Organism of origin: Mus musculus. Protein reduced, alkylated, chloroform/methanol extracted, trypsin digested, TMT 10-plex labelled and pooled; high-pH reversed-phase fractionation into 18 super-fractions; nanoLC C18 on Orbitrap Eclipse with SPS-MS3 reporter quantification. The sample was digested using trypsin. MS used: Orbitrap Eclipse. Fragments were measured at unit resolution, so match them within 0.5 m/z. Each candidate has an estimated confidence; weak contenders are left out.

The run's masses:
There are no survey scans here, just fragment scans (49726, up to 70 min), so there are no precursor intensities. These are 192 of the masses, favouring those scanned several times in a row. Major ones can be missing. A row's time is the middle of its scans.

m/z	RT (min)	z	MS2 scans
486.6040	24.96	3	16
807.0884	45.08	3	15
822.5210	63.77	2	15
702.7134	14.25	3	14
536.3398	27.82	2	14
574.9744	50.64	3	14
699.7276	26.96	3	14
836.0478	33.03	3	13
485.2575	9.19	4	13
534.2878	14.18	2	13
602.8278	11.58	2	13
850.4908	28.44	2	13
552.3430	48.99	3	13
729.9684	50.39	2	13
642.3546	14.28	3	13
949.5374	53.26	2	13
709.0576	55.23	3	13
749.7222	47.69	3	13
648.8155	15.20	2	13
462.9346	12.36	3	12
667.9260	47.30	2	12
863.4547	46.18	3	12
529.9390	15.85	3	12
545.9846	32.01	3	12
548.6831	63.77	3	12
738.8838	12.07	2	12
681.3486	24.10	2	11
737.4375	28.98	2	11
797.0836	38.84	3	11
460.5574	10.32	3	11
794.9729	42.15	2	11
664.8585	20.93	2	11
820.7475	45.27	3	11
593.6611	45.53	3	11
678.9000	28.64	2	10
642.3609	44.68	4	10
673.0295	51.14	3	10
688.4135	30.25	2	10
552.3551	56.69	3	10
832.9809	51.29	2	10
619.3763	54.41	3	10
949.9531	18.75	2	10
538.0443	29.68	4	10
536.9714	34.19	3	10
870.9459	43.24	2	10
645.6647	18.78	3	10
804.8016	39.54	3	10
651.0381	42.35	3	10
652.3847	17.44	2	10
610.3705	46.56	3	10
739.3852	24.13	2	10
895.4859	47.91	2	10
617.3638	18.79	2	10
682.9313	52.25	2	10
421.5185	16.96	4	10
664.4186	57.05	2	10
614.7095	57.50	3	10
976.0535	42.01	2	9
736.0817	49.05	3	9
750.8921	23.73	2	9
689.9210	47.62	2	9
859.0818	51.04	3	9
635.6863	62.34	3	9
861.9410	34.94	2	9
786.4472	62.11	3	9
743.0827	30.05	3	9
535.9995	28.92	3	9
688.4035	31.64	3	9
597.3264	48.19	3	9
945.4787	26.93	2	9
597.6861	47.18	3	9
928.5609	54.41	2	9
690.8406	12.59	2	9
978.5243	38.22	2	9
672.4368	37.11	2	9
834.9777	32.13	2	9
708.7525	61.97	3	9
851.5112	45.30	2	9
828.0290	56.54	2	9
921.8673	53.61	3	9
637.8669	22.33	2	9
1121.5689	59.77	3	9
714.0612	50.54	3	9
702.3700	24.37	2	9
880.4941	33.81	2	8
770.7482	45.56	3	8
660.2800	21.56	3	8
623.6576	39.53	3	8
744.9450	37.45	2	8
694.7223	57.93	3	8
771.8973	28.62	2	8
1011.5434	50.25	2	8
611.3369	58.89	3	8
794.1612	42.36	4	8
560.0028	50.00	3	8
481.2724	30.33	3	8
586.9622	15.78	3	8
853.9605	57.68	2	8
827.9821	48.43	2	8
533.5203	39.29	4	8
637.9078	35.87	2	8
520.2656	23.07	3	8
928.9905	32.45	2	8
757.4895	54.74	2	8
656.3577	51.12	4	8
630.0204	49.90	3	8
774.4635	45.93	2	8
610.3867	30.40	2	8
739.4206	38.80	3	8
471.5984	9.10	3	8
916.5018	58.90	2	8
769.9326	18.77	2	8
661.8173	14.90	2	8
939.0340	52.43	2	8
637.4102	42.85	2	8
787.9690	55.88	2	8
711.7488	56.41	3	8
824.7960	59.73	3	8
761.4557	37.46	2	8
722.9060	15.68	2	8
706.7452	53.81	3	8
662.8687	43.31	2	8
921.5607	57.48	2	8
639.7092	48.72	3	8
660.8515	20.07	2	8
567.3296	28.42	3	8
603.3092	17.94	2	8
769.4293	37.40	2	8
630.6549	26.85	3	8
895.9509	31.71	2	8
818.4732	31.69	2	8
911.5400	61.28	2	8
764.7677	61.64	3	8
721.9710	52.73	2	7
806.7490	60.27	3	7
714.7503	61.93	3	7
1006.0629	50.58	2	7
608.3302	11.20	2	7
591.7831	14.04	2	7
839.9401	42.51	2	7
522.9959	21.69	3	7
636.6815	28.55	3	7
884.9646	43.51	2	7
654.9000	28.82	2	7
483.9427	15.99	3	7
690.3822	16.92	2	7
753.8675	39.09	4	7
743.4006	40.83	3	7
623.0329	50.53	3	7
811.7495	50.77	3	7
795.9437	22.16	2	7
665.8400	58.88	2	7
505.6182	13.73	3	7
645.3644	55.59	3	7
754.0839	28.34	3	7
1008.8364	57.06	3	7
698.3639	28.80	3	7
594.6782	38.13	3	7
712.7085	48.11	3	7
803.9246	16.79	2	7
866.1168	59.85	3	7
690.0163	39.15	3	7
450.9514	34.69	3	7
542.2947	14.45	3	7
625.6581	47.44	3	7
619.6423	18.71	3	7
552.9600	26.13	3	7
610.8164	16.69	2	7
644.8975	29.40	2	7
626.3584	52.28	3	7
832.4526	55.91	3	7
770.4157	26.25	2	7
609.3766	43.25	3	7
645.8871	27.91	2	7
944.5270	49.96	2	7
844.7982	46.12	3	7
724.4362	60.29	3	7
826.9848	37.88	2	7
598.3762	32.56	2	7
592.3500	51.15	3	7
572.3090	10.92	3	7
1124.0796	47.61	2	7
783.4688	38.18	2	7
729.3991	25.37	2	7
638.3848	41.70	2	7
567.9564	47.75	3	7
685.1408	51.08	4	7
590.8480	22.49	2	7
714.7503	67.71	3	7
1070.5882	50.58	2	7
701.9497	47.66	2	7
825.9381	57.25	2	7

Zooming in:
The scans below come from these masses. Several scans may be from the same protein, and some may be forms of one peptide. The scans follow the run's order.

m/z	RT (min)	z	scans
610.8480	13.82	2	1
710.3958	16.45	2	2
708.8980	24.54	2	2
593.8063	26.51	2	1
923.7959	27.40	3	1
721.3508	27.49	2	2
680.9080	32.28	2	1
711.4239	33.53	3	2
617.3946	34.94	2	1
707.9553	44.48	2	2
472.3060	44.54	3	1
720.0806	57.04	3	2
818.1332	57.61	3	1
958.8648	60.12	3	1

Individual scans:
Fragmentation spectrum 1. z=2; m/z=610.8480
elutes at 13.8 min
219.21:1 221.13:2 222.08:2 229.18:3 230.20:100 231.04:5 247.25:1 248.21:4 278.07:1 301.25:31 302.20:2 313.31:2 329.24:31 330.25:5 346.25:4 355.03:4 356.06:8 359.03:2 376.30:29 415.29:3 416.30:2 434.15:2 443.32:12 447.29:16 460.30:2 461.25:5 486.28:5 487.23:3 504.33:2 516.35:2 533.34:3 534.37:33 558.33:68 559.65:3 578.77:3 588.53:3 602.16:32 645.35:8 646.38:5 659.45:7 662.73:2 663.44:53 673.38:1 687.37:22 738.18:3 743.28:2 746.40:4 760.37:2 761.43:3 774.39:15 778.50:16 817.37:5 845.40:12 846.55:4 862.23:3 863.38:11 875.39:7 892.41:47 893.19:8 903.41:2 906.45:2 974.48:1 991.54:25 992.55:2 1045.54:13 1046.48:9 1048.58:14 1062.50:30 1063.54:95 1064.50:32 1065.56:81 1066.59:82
Suggested sequence: (tmt)-VNDESAK(tmt) [0.99]
Protein: Apolipoprotein B-100 (Apob, E9Q414)
Annotation: 301.25 (a1), 329.24 (b1), 376.30 (y1), 415.29 (a2), 443.32 (b2), 447.29 (y2), 516.35 (y3-H2O), 534.37 (y3), 558.33 (b3), 602.16 (precursor-H2O(2+)), 645.35 (y4-H2O), 659.45 (a4), 663.44 (y4), 687.37 (b4), 746.40 (a5), 760.37 (y5-H2O), 761.43 (y5-NH3), 774.39 (b5), 778.50 (y5), 845.40 (b6), 846.55 (b6 13C), 875.39 (y6-NH3), 892.41 (y6)

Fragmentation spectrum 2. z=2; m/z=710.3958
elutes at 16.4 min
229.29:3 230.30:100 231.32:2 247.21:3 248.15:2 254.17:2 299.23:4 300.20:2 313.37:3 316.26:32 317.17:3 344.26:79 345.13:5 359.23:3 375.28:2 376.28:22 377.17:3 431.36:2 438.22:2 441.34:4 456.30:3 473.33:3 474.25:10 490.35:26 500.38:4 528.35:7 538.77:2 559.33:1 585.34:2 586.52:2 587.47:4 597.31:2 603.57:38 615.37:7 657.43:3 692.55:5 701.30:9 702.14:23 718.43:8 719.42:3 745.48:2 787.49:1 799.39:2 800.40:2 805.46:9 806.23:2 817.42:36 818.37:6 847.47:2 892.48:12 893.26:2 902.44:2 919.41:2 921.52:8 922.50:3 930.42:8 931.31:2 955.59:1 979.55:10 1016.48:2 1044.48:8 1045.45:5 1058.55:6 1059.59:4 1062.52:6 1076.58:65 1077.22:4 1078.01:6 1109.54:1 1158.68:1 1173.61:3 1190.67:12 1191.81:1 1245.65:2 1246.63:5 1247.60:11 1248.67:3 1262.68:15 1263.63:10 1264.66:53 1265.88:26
Suggested sequence: (tmt)-NPSSSDINK(tmt) [0.99]
Protein: Apolipoprotein B-100 (Apob, E9Q414)
Annotation: 316.26 (a1), 344.26 (b1), 359.23 (y1-NH3), 376.28 (y1), 377.17 (y1 13C), 441.34 (b2), 473.33 (y2-NH3), 490.35 (y2), 500.38 (a3), 528.35 (b3), 538.77 (y8(2+)), 603.57 (y3), 615.37 (b4), 701.30 (precursor-H2O(2+)), 718.43 (y4), 719.42 (y4 13C), 799.39 (b6-H2O), 805.46 (y5), 817.42 (b6), 818.37 (b6 13C), 892.48 (y6), 930.42 (b7), 931.31 (b7 13C), 979.55 (y7), 1044.48 (b8), 1045.45 (b8 13C), 1058.55 (y8-H2O), 1076.58 (y8)

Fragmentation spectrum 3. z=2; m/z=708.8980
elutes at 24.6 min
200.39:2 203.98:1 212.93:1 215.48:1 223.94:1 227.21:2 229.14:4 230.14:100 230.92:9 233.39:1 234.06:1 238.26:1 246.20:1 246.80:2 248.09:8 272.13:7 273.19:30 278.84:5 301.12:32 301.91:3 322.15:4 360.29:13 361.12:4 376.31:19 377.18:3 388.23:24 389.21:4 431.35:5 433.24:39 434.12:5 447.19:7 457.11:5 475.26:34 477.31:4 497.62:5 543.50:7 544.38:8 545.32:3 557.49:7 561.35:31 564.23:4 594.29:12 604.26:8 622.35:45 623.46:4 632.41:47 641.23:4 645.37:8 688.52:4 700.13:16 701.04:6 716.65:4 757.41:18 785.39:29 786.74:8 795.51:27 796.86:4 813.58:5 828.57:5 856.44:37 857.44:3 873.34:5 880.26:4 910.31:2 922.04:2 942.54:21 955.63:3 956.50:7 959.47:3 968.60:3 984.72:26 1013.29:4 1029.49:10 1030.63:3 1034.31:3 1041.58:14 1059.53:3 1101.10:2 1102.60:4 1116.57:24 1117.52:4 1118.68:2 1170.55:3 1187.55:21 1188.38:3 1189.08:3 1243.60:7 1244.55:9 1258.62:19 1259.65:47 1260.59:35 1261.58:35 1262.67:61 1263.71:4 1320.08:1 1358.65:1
Suggested sequence: (tmt)-ASSFYAQGK(tmt) [0.99]
Protein: Apolipoprotein B-100 (Apob, E9Q414)
Annotation: 273.19 (a1), 301.12 (b1), 360.29 (a2), 376.31 (y1), 377.18 (y1 13C), 388.23 (b2), 389.21 (b2 13C), 433.24 (y2), 434.12 (y2 13C), 447.19 (a3), 475.26 (b3), 544.38 (y3-NH3), 545.32 (y3-NH3 13C), 561.35 (y3), 594.29 (a4), 604.26 (b4-H2O), 622.35 (b4), 623.46 (b4 13C), 632.41 (y4), 700.13 (precursor-H2O(2+)), 757.41 (a5), 785.39 (b5), 795.51 (y5), 856.44 (b6), 857.44 (b6 13C), 942.54 (y6), 956.50 (a7), 1029.49 (y7), 1030.63 (y7 13C), 1041.58 (b8), 1116.57 (y8), 1117.52 (y8 13C)

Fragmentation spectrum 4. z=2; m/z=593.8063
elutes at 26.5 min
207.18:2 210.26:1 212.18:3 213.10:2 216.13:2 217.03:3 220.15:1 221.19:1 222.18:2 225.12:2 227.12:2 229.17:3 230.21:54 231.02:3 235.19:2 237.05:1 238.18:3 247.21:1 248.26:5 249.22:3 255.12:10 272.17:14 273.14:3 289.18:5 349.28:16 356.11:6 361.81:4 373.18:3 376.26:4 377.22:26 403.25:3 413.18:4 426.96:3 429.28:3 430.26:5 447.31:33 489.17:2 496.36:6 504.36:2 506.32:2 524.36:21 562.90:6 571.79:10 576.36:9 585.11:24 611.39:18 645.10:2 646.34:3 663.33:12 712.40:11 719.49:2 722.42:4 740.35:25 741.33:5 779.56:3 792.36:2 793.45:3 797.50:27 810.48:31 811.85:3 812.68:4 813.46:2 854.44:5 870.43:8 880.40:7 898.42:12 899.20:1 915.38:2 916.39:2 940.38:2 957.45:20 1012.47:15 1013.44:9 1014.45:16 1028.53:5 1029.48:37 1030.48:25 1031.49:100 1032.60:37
Suggested sequence: (tmt)-FFSEGTNR [0.99]
Protein: Apolipoprotein B-100 (Apob, E9Q414)
Annotation: 272.17 (y2-NH3), 289.18 (y2), 349.28 (a1), 373.18 (y3-NH3), 377.22 (b1), 429.28 (y4-H2O), 430.26 (y4-NH3), 447.31 (y4), 496.36 (a2), 524.36 (b2), 576.36 (y5), 585.11 (precursor-H2O(2+)), 611.39 (b3), 646.34 (y6-NH3), 663.33 (y6), 712.40 (a4), 722.42 (b4-H2O), 740.35 (b4), 741.33 (b4 13C), 779.56 (b5-H2O), 793.45 (y7-NH3), 797.50 (b5), 810.48 (y7), 880.40 (b6-H2O), 898.42 (b6), 1012.47 (b7), 1013.44 (b7 13C)

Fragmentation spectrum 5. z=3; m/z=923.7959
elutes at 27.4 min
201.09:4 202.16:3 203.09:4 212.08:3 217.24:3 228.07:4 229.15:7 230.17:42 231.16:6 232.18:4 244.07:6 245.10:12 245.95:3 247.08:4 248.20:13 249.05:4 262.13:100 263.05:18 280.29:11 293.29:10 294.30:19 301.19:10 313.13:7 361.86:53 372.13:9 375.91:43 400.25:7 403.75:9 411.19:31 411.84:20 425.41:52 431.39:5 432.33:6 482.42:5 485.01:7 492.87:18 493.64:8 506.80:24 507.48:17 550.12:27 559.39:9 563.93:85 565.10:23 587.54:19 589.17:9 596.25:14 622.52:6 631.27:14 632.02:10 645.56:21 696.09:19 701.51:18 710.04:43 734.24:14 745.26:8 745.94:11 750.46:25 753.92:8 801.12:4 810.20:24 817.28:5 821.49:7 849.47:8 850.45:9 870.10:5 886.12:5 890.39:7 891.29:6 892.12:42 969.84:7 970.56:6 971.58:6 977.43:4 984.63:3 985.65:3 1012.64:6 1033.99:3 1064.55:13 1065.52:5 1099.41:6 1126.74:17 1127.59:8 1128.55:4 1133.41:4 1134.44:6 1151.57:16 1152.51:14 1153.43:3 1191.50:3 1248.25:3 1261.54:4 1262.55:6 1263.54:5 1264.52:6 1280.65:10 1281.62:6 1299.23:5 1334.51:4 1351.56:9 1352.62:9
Suggested sequence: (tmt)-K(tmt)YVYNYEAESSSGVQGTADSR [0.99]
Protein: Apolipoprotein B-100 (Apob, E9Q414)
Annotation: 245.10 (y2-NH3), 262.13 (y2), 294.30 (b1(2+)), 375.91 (b2(2+)), 425.41 (b3(2+)), 506.80 (b4(2+)), 559.39 (a1), 563.93 (b5(2+)), 587.54 (b1), 632.02 (y13-H2O(2+)), 645.56 (b6(2+)), 710.04 (b7(2+)), 734.24 (y7), 750.46 (b2), 810.20 (b9(2+)), 849.47 (b3), 890.39 (y9), 977.43 (y10), 1012.64 (b4), 1064.55 (y11), 1065.52 (y11 13C), 1126.74 (b5), 1127.59 (b5 13C), 1151.57 (y12), 1280.65 (y13), 1281.62 (y13 13C), 1351.56 (y14), 1352.62 (y14 13C)

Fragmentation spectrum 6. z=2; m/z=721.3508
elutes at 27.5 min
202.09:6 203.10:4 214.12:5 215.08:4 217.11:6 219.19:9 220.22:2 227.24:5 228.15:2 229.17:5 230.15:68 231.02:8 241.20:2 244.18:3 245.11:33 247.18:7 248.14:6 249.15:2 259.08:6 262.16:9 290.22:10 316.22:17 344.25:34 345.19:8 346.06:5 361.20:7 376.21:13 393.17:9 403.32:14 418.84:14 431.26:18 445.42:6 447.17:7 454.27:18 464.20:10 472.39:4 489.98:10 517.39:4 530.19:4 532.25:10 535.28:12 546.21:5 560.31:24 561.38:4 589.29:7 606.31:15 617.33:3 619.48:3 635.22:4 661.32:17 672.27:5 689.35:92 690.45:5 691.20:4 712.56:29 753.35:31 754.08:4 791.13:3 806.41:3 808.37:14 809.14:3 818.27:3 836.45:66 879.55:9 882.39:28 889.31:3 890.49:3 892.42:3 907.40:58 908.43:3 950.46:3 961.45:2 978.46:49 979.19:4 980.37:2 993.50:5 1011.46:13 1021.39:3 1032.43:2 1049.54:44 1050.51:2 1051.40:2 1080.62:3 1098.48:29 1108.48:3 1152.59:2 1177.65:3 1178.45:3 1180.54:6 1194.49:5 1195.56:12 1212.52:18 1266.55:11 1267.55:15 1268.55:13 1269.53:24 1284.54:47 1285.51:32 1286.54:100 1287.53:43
Suggested sequence: (tmt)-NSEEFAAAMSR [0.99]
Protein: Apolipoprotein B-100 (Apob, E9Q414)
Annotation: 244.18 (y2-H2O), 245.11 (y2-NH3), 262.16 (y2), 316.22 (a1), 344.25 (b1), 376.21 (y3-NH3), 393.17 (y3), 403.32 (a2), 431.26 (b2), 447.17 (y4-NH3), 464.20 (y4), 532.25 (a3), 535.28 (y5), 560.31 (b3), 561.38 (b3 13C), 589.29 (y6-NH3), 606.31 (y6), 661.32 (a4), 672.27 (b4-NH3), 689.35 (b4), 690.45 (b4 13C), 712.56 (precursor-H2O(2+)), 753.35 (y7), 808.37 (a5), 836.45 (b5), 882.39 (y8), 890.49 (b6-NH3), 907.40 (b6), 908.43 (b6 13C), 950.46 (a7), 961.45 (b7-NH3), 978.46 (b7), 993.50 (y9-H2O), 1011.46 (y9), 1032.43 (b8-NH3), 1049.54 (b8), 1050.51 (b8 13C), 1098.48 (y10), 1152.59 (a9), 1180.54 (b9), 1267.55 (b10), 1268.55 (b10 13C)

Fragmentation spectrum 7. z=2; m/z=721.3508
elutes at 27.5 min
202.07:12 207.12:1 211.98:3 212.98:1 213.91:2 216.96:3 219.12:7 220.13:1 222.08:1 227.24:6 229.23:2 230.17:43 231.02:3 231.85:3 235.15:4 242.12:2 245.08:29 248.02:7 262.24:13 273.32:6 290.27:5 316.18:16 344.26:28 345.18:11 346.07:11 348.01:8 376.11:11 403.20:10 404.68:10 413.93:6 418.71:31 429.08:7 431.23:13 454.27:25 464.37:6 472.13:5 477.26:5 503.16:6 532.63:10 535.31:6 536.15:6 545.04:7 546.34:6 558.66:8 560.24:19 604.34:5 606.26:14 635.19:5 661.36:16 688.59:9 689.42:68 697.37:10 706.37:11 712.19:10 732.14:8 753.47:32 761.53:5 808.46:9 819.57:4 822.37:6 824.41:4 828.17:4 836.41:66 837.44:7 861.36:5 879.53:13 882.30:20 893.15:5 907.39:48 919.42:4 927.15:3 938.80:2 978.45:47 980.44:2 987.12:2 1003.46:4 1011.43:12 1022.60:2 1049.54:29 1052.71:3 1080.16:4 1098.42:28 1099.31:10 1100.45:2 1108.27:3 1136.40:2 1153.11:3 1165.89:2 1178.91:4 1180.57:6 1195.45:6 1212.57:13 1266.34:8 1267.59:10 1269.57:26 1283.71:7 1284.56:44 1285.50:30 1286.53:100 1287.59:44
The same precursor as scan 6 and at about the same time. The peaks in common include scan 6's y2, y4, y5, y6, y7, y8, y9 and y10.
Suggested sequence: (tmt)-NSEEFAAAMSR [0.99]
Protein: Apolipoprotein B-100 (Apob, E9Q414)
Annotation: 245.08 (y2-NH3), 262.24 (y2), 316.18 (a1), 344.26 (b1), 376.11 (y3-NH3), 403.20 (a2), 431.23 (b2), 464.37 (y4), 535.31 (y5), 560.24 (b3), 606.26 (y6), 661.36 (a4), 689.42 (b4), 712.19 (precursor-H2O(2+)), 753.47 (y7), 836.41 (b5), 837.44 (b5 13C), 882.30 (y8), 907.39 (b6), 978.45 (b7), 1011.43 (y9), 1049.54 (b8), 1098.42 (y10), 1099.31 (y10 13C), 1180.57 (b9), 1267.59 (b10)

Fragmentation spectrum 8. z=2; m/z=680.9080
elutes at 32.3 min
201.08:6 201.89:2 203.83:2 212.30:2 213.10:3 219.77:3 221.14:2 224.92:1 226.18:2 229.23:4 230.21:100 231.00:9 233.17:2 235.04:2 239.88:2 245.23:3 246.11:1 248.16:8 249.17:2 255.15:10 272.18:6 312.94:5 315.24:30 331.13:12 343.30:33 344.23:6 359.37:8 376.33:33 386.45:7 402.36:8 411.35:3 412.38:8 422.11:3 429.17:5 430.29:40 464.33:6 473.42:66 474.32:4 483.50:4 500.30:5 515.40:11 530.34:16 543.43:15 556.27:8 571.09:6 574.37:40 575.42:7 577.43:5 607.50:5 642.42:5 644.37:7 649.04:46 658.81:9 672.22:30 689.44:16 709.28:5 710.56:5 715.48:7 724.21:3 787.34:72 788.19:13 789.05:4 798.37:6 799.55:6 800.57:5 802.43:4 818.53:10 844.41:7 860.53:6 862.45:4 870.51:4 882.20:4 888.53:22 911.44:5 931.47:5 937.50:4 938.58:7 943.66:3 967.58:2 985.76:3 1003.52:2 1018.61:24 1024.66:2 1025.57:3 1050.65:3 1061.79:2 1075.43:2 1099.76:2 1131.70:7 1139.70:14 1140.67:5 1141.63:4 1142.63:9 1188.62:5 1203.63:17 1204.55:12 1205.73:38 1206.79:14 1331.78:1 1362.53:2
Suggested sequence: (tmt)-LSLEDTPK(tmt) [0.99]
Protein: Apolipoprotein B-100 (Apob, E9Q414)
Annotation: 315.24 (a1), 343.30 (b1), 359.37 (y1-NH3), 376.33 (y1), 402.36 (a2), 412.38 (b2-H2O), 430.29 (b2), 473.42 (y2), 474.32 (y2 13C), 515.40 (a3), 543.43 (b3), 574.37 (y3), 575.42 (y3 13C), 672.22 (precursor-H2O(2+)), 689.44 (y4), 787.34 (b5), 788.19 (b5 13C), 818.53 (y5), 860.53 (a6), 870.51 (b6-H2O), 888.53 (b6), 931.47 (y6), 967.58 (b7-H2O), 1018.61 (y7)

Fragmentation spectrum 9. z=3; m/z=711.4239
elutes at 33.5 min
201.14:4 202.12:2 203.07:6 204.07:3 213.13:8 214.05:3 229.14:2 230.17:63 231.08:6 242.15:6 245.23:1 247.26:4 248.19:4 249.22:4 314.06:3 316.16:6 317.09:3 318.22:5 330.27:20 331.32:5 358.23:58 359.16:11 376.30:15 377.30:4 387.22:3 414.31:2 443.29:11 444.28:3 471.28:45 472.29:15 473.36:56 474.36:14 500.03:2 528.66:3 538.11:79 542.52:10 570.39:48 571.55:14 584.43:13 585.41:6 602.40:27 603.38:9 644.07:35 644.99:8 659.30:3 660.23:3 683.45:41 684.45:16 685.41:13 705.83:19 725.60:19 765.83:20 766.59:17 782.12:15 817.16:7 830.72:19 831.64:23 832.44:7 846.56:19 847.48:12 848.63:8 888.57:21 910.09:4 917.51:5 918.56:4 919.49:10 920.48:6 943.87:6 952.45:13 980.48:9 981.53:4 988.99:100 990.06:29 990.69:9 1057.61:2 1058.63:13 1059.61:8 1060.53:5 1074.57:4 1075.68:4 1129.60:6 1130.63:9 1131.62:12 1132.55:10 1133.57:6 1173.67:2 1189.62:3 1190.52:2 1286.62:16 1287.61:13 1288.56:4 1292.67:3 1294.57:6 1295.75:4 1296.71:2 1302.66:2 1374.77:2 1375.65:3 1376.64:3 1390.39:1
Suggested sequence: (tmt)-QIVLYPDK(tmt)DEPK(tmt) [0.99]
Protein: Apolipoprotein B-100 (Apob, E9Q414)
Annotation: 330.27 (a1), 358.23 (b1), 359.16 (b1 13C), 376.30 (y1), 377.30 (y1 13C), 443.29 (a2), 471.28 (b2), 473.36 (y2), 474.36 (y2 13C), 538.11 (y5(2+)), 570.39 (b3), 571.55 (b3 13C), 584.43 (y3-H2O), 602.40 (y3), 603.38 (y3 13C), 644.07 (y7(2+)), 683.45 (b4), 684.45 (b4 13C), 705.83 (precursor-H2O(3+)), 725.60 (y8(2+)), 765.83 (b9(2+)), 782.12 (y9(2+)), 830.72 (b10(2+)), 831.64 (y10(2+)), 846.56 (b5), 847.48 (b5 13C), 1057.61 (y5-NH3), 1058.63 (b7), 1059.61 (b7 13C), 1074.57 (y5), 1189.62 (y6), 1190.52 (y6 13C), 1286.62 (y7), 1287.61 (y7 13C)

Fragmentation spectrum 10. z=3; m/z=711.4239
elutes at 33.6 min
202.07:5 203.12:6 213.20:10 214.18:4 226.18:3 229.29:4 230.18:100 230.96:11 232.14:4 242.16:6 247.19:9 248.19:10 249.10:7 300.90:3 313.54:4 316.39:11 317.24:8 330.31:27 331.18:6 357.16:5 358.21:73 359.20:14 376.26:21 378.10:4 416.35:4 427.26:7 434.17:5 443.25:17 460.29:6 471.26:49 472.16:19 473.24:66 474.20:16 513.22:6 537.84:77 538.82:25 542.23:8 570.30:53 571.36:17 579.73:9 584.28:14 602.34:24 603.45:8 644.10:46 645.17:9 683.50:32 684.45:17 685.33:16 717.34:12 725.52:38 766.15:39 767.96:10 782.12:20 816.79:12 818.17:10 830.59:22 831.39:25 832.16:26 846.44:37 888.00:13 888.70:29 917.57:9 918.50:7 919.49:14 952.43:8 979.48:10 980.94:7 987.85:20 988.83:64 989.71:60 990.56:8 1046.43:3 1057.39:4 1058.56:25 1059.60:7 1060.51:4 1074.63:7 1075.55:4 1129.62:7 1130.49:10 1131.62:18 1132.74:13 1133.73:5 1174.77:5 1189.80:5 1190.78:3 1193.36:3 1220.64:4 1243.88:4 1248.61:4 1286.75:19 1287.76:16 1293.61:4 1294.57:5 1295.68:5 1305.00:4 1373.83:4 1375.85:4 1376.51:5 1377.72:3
Same precursor as scan 9 and at about the same time. Recurring here: scan 9's y3, y5, y5(2+), y7, y7(2+), y8(2+), y9(2+) and y10(2+).
Suggested sequence: (tmt)-QIVLYPDK(tmt)DEPK(tmt) [0.99]
Protein: Apolipoprotein B-100 (Apob, E9Q414)
Annotation: 358.21 (b1), 376.26 (y1), 443.25 (a2), 471.26 (b2), 472.16 (b2 13C), 473.24 (y2), 474.20 (y2 13C), 537.84 (y5(2+)), 570.30 (b3), 571.36 (b3 13C), 584.28 (y3-H2O), 602.34 (y3), 603.45 (y3 13C), 644.10 (y7(2+)), 683.50 (b4), 684.45 (b4 13C), 717.34 (y4), 725.52 (y8(2+)), 766.15 (b9(2+)), 782.12 (y9(2+)), 830.59 (b10(2+)), 831.39 (y10(2+)), 846.44 (b5), 888.00 (y11(2+)), 1058.56 (b7), 1059.60 (b7 13C), 1074.63 (y5), 1075.55 (y5 13C), 1286.75 (y7), 1287.76 (y7 13C)

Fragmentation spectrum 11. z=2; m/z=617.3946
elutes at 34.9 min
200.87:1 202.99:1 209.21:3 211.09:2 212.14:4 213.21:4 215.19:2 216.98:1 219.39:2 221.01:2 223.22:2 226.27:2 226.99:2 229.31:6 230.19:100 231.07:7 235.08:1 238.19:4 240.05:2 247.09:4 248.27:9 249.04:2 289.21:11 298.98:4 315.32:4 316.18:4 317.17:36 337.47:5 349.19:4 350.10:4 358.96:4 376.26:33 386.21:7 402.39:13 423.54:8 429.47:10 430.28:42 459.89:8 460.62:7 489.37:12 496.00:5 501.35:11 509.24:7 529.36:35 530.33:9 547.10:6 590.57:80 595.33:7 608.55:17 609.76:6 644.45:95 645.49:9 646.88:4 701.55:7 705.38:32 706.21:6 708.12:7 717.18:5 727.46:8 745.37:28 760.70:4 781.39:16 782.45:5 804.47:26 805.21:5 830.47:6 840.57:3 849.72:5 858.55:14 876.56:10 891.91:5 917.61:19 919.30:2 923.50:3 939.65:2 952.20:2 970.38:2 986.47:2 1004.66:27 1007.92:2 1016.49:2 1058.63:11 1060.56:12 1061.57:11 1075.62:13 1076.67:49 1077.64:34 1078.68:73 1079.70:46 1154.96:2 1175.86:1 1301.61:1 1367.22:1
Suggested sequence: (tmt)-SLVDTLK(tmt) [0.98]
Protein: Apolipoprotein B-100 (Apob, E9Q414) (or a close relative)
Annotation: 289.21 (a1), 317.17 (b1), 376.26 (y1), 402.39 (a2), 430.28 (b2), 489.37 (y2), 501.35 (a3), 529.36 (b3), 530.33 (b3 13C), 590.57 (y3), 608.55 (precursor-H2O(2+)), 644.45 (b4), 645.49 (b4 13C), 705.38 (y4), 706.21 (y4 13C), 727.46 (b5-H2O), 745.37 (b5), 804.47 (y5), 830.47 (a6), 840.57 (b6-H2O), 858.55 (b6), 917.61 (y6)

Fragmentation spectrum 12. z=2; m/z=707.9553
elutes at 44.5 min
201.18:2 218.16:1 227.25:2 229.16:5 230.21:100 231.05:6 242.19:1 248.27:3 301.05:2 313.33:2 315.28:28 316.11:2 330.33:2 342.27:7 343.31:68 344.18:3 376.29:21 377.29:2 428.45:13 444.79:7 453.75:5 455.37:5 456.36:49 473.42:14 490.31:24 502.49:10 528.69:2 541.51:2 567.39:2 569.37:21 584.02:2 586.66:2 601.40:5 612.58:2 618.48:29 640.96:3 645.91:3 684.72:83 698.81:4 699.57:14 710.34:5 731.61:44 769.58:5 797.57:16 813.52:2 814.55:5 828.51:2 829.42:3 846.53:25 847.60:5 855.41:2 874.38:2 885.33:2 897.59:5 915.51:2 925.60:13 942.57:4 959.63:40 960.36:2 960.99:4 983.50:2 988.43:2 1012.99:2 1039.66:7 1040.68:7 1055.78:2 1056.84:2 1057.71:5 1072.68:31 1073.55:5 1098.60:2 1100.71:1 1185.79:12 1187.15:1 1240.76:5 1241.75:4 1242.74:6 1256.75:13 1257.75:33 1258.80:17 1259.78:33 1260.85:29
Suggested sequence: (tmt)-LILDIQNK(tmt) [0.99]
Protein: Apolipoprotein B-100 (Apob, E9Q414)
Annotation: 315.28 (a1), 343.31 (b1), 376.29 (y1), 377.29 (y1 13C), 428.45 (a2), 456.36 (b2), 473.42 (y2-NH3), 490.31 (y2), 541.51 (a3), 569.37 (b3), 601.40 (y3-NH3), 618.48 (y3), 731.61 (y4), 769.58 (a5), 797.57 (b5), 829.42 (y5-NH3), 846.53 (y5), 847.60 (y5 13C), 897.59 (a6), 925.60 (b6), 942.57 (y6-NH3), 959.63 (y6), 1039.66 (b7), 1072.68 (y7), 1073.55 (y7 13C)

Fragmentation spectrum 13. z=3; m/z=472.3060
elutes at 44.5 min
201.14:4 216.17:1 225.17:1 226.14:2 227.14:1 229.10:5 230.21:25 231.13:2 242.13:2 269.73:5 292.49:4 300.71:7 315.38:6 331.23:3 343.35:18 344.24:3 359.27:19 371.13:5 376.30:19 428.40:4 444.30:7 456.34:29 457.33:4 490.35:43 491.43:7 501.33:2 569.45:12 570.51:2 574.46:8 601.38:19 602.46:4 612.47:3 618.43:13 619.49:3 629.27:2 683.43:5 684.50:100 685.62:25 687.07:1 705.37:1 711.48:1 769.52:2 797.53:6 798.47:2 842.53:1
Same neutral mass as scan 12, at another charge and at about the same time. Shared peaks include scan 12's b1, b2, b3, b5, y1, y2 and y3.
Suggested sequence: (tmt)-LILDIQNK(tmt) [0.99]
Protein: Apolipoprotein B-100 (Apob, E9Q414)
Annotation: 315.38 (a1), 343.35 (b1), 359.27 (y1-NH3), 376.30 (y1), 428.40 (a2), 456.34 (b2), 457.33 (b2 13C), 490.35 (y2), 491.43 (y2 13C), 569.45 (b3), 570.51 (b3 13C), 601.38 (y3-NH3), 602.46 (y3-NH3 13C), 618.43 (y3), 619.49 (y3 13C), 684.50 (b4), 685.62 (b4 13C), 797.53 (b5), 798.47 (b5 13C)

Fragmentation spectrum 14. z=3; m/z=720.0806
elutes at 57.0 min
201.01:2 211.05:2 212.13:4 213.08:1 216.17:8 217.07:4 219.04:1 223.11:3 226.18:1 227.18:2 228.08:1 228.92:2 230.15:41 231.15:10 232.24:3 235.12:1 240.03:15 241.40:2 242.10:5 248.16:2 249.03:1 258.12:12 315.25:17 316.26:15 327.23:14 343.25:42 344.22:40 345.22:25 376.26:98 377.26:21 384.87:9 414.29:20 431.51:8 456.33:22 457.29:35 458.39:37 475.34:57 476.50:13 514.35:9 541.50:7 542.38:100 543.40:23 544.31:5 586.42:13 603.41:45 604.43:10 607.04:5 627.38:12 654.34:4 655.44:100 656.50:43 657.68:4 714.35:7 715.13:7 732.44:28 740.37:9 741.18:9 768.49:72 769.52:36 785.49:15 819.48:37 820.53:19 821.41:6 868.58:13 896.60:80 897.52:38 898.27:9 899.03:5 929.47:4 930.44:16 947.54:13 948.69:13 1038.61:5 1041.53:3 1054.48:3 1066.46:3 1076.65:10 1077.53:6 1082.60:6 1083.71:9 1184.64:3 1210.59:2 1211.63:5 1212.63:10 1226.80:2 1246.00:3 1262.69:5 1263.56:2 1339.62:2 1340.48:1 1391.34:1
Suggested sequence: (tmt)-IAQLLQWEQSEQVK(tmt) [0.99]
Protein: Apolipoprotein B-100 (Apob, E9Q414)
Annotation: 315.25 (a1), 343.25 (b1), 376.26 (y1), 377.26 (y1 13C), 384.87 (b5(2+)), 414.29 (b2), 457.29 (y2-H2O), 475.34 (y2), 476.50 (y2 13C), 514.35 (a3), 542.38 (b3), 543.40 (b3 13C), 586.42 (y3-NH3), 603.41 (y3), 604.43 (y3 13C), 655.44 (b4), 656.50 (b4 13C), 732.44 (y4), 768.49 (b5), 769.52 (b5 13C), 819.48 (y5), 820.53 (y5 13C), 868.58 (a6), 896.60 (b6), 897.52 (b6 13C), 929.47 (y6-H2O), 930.44 (y6-NH3), 947.54 (y6), 1076.65 (y7), 1077.53 (y7 13C), 1082.60 (b7), 1211.63 (b8), 1262.69 (y8), 1263.56 (y8 13C)

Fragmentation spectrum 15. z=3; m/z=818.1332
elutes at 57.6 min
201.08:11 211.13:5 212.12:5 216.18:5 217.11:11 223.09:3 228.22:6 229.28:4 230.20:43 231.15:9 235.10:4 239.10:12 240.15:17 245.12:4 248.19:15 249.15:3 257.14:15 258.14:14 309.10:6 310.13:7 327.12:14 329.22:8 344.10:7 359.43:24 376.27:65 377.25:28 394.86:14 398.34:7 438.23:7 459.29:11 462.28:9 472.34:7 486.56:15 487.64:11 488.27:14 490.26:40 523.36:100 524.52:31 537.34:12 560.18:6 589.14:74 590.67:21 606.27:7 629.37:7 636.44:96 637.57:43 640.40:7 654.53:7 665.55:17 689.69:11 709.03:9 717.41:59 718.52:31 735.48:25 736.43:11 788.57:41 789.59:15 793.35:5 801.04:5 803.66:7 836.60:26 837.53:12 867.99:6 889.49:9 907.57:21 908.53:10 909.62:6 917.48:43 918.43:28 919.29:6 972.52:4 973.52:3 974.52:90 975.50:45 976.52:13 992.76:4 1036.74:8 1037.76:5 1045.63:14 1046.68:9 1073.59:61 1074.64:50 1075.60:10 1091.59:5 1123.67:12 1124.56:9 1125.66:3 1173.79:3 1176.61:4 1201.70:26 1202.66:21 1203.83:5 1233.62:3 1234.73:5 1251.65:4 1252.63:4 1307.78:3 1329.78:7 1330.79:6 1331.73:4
Suggested sequence: (tmt)-FLVQAEGVQQSEATVLFK(tmt) [0.99]
Protein: Apolipoprotein B-100 (Apob, E9Q414)
Annotation: 376.27 (y1), 394.86 (b5(2+)), 459.29 (b6(2+)), 462.28 (a2), 472.34 (b2-H2O), 490.26 (b2), 523.36 (y2), 524.52 (y2 13C), 537.34 (b8(2+)), 636.44 (y3), 637.57 (y3 13C), 665.55 (b10(2+)), 709.03 (b11(2+)), 717.41 (b4), 718.52 (b4 13C), 735.48 (y4), 736.43 (y4 13C), 788.57 (b5), 789.59 (b5 13C), 836.60 (y5), 837.53 (y5 13C), 889.49 (a6 or y6-H2O), 907.57 (y6), 908.53 (y6 13C), 917.48 (b6), 918.43 (b6 13C), 974.52 (b7), 975.50 (b7 13C), 1036.74 (y7), 1037.76 (y7 13C), 1045.63 (a8), 1073.59 (b8), 1074.64 (b8 13C), 1123.67 (y8), 1124.56 (y8 13C), 1201.70 (b9), 1202.66 (b9 13C), 1251.65 (y9), 1252.63 (y9 13C), 1329.78 (b10), 1330.79 (b10 13C)

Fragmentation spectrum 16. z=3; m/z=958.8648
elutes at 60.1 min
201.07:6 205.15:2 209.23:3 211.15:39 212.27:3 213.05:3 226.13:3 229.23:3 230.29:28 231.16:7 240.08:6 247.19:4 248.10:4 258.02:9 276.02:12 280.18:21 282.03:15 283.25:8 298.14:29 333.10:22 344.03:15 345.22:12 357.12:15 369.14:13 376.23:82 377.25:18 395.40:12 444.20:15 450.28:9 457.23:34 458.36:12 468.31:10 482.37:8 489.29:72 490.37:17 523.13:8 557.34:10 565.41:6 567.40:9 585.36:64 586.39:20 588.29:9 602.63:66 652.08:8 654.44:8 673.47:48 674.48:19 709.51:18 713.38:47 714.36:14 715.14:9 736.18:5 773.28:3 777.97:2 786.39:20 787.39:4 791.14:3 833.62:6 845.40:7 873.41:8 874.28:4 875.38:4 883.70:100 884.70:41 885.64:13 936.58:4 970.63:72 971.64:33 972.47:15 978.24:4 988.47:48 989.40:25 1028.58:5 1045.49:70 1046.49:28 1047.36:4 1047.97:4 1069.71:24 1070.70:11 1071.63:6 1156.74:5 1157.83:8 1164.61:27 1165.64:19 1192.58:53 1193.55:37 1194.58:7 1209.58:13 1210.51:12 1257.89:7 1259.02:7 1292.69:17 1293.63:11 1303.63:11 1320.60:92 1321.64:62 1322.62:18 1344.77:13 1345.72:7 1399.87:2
Suggested sequence: (tmt)-NLQQC(cam)DGFQPISTSVSPLALIK(tmt) [0.99]
Protein: Apolipoprotein B-100 (Apob, E9Q414)
Annotation: 376.23 (y1), 377.25 (y1 13C), 457.23 (b2), 458.36 (b2 13C), 489.29 (y2), 490.37 (y2 13C), 557.34 (a3), 567.40 (b3-H2O), 585.36 (b3), 586.39 (b3 13C), 602.63 (y3), 673.47 (y4), 674.48 (y4 13C), 709.51 (b10(2+)), 713.38 (b4), 714.36 (b4 13C), 777.97 (y13(2+)), 845.40 (a5), 873.41 (b5), 874.28 (b5 13C), 883.70 (y6), 884.70 (y6 13C), 970.63 (y7), 971.64 (y7 13C), 988.47 (b6), 989.40 (b6 13C), 1045.49 (b7), 1046.49 (b7 13C), 1069.71 (y8), 1070.70 (y8 13C), 1156.74 (y9), 1164.61 (a8), 1192.58 (b8), 1193.55 (b8 13C), 1209.58 (y20(2+)), 1257.89 (y10), 1303.63 (b9-NH3), 1320.60 (b9), 1321.64 (b9 13C), 1344.77 (y11), 1345.72 (y11 13C)

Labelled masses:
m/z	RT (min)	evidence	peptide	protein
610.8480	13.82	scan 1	(tmt)-VNDESAK(tmt)	Apob
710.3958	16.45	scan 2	(tmt)-NPSSSDINK(tmt)	Apob
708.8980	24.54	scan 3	(tmt)-ASSFYAQGK(tmt)	Apob
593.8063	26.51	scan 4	(tmt)-FFSEGTNR	Apob
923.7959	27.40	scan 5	(tmt)-K(tmt)YVYNYEAESSSGVQGTADSR	Apob
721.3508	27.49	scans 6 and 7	(tmt)-NSEEFAAAMSR	Apob
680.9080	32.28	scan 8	(tmt)-LSLEDTPK(tmt)	Apob
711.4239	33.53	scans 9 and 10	(tmt)-QIVLYPDK(tmt)DEPK(tmt)	Apob
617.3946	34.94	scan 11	(tmt)-SLVDTLK(tmt)	Apob (or a close relative)
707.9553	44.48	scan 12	(tmt)-LILDIQNK(tmt)	Apob
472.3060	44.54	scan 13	(tmt)-LILDIQNK(tmt)	Apob
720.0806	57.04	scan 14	(tmt)-IAQLLQWEQSEQVK(tmt)	Apob
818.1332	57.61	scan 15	(tmt)-FLVQAEGVQQSEATVLFK(tmt)	Apob
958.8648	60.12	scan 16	(tmt)-NLQQC(cam)DGFQPISTSVSPLALIK(tmt)	Apob

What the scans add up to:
- Scans 1, 2, 3, 4, 5, 6, 7, 8, 9, 10, 11, 12, 13, 14, 15 and 16: 13 peptides of Apolipoprotein B-100 (Apob, E9Q414). These scans cover residues 51-71, 118-128, 140-151, 208-229, 286-293, 298-305, 568-590, 1028-1052, 1079-1085, 1092-1099 and 1492-1500 of its 4505 residues. 1 of the peptides could also come from a close relative.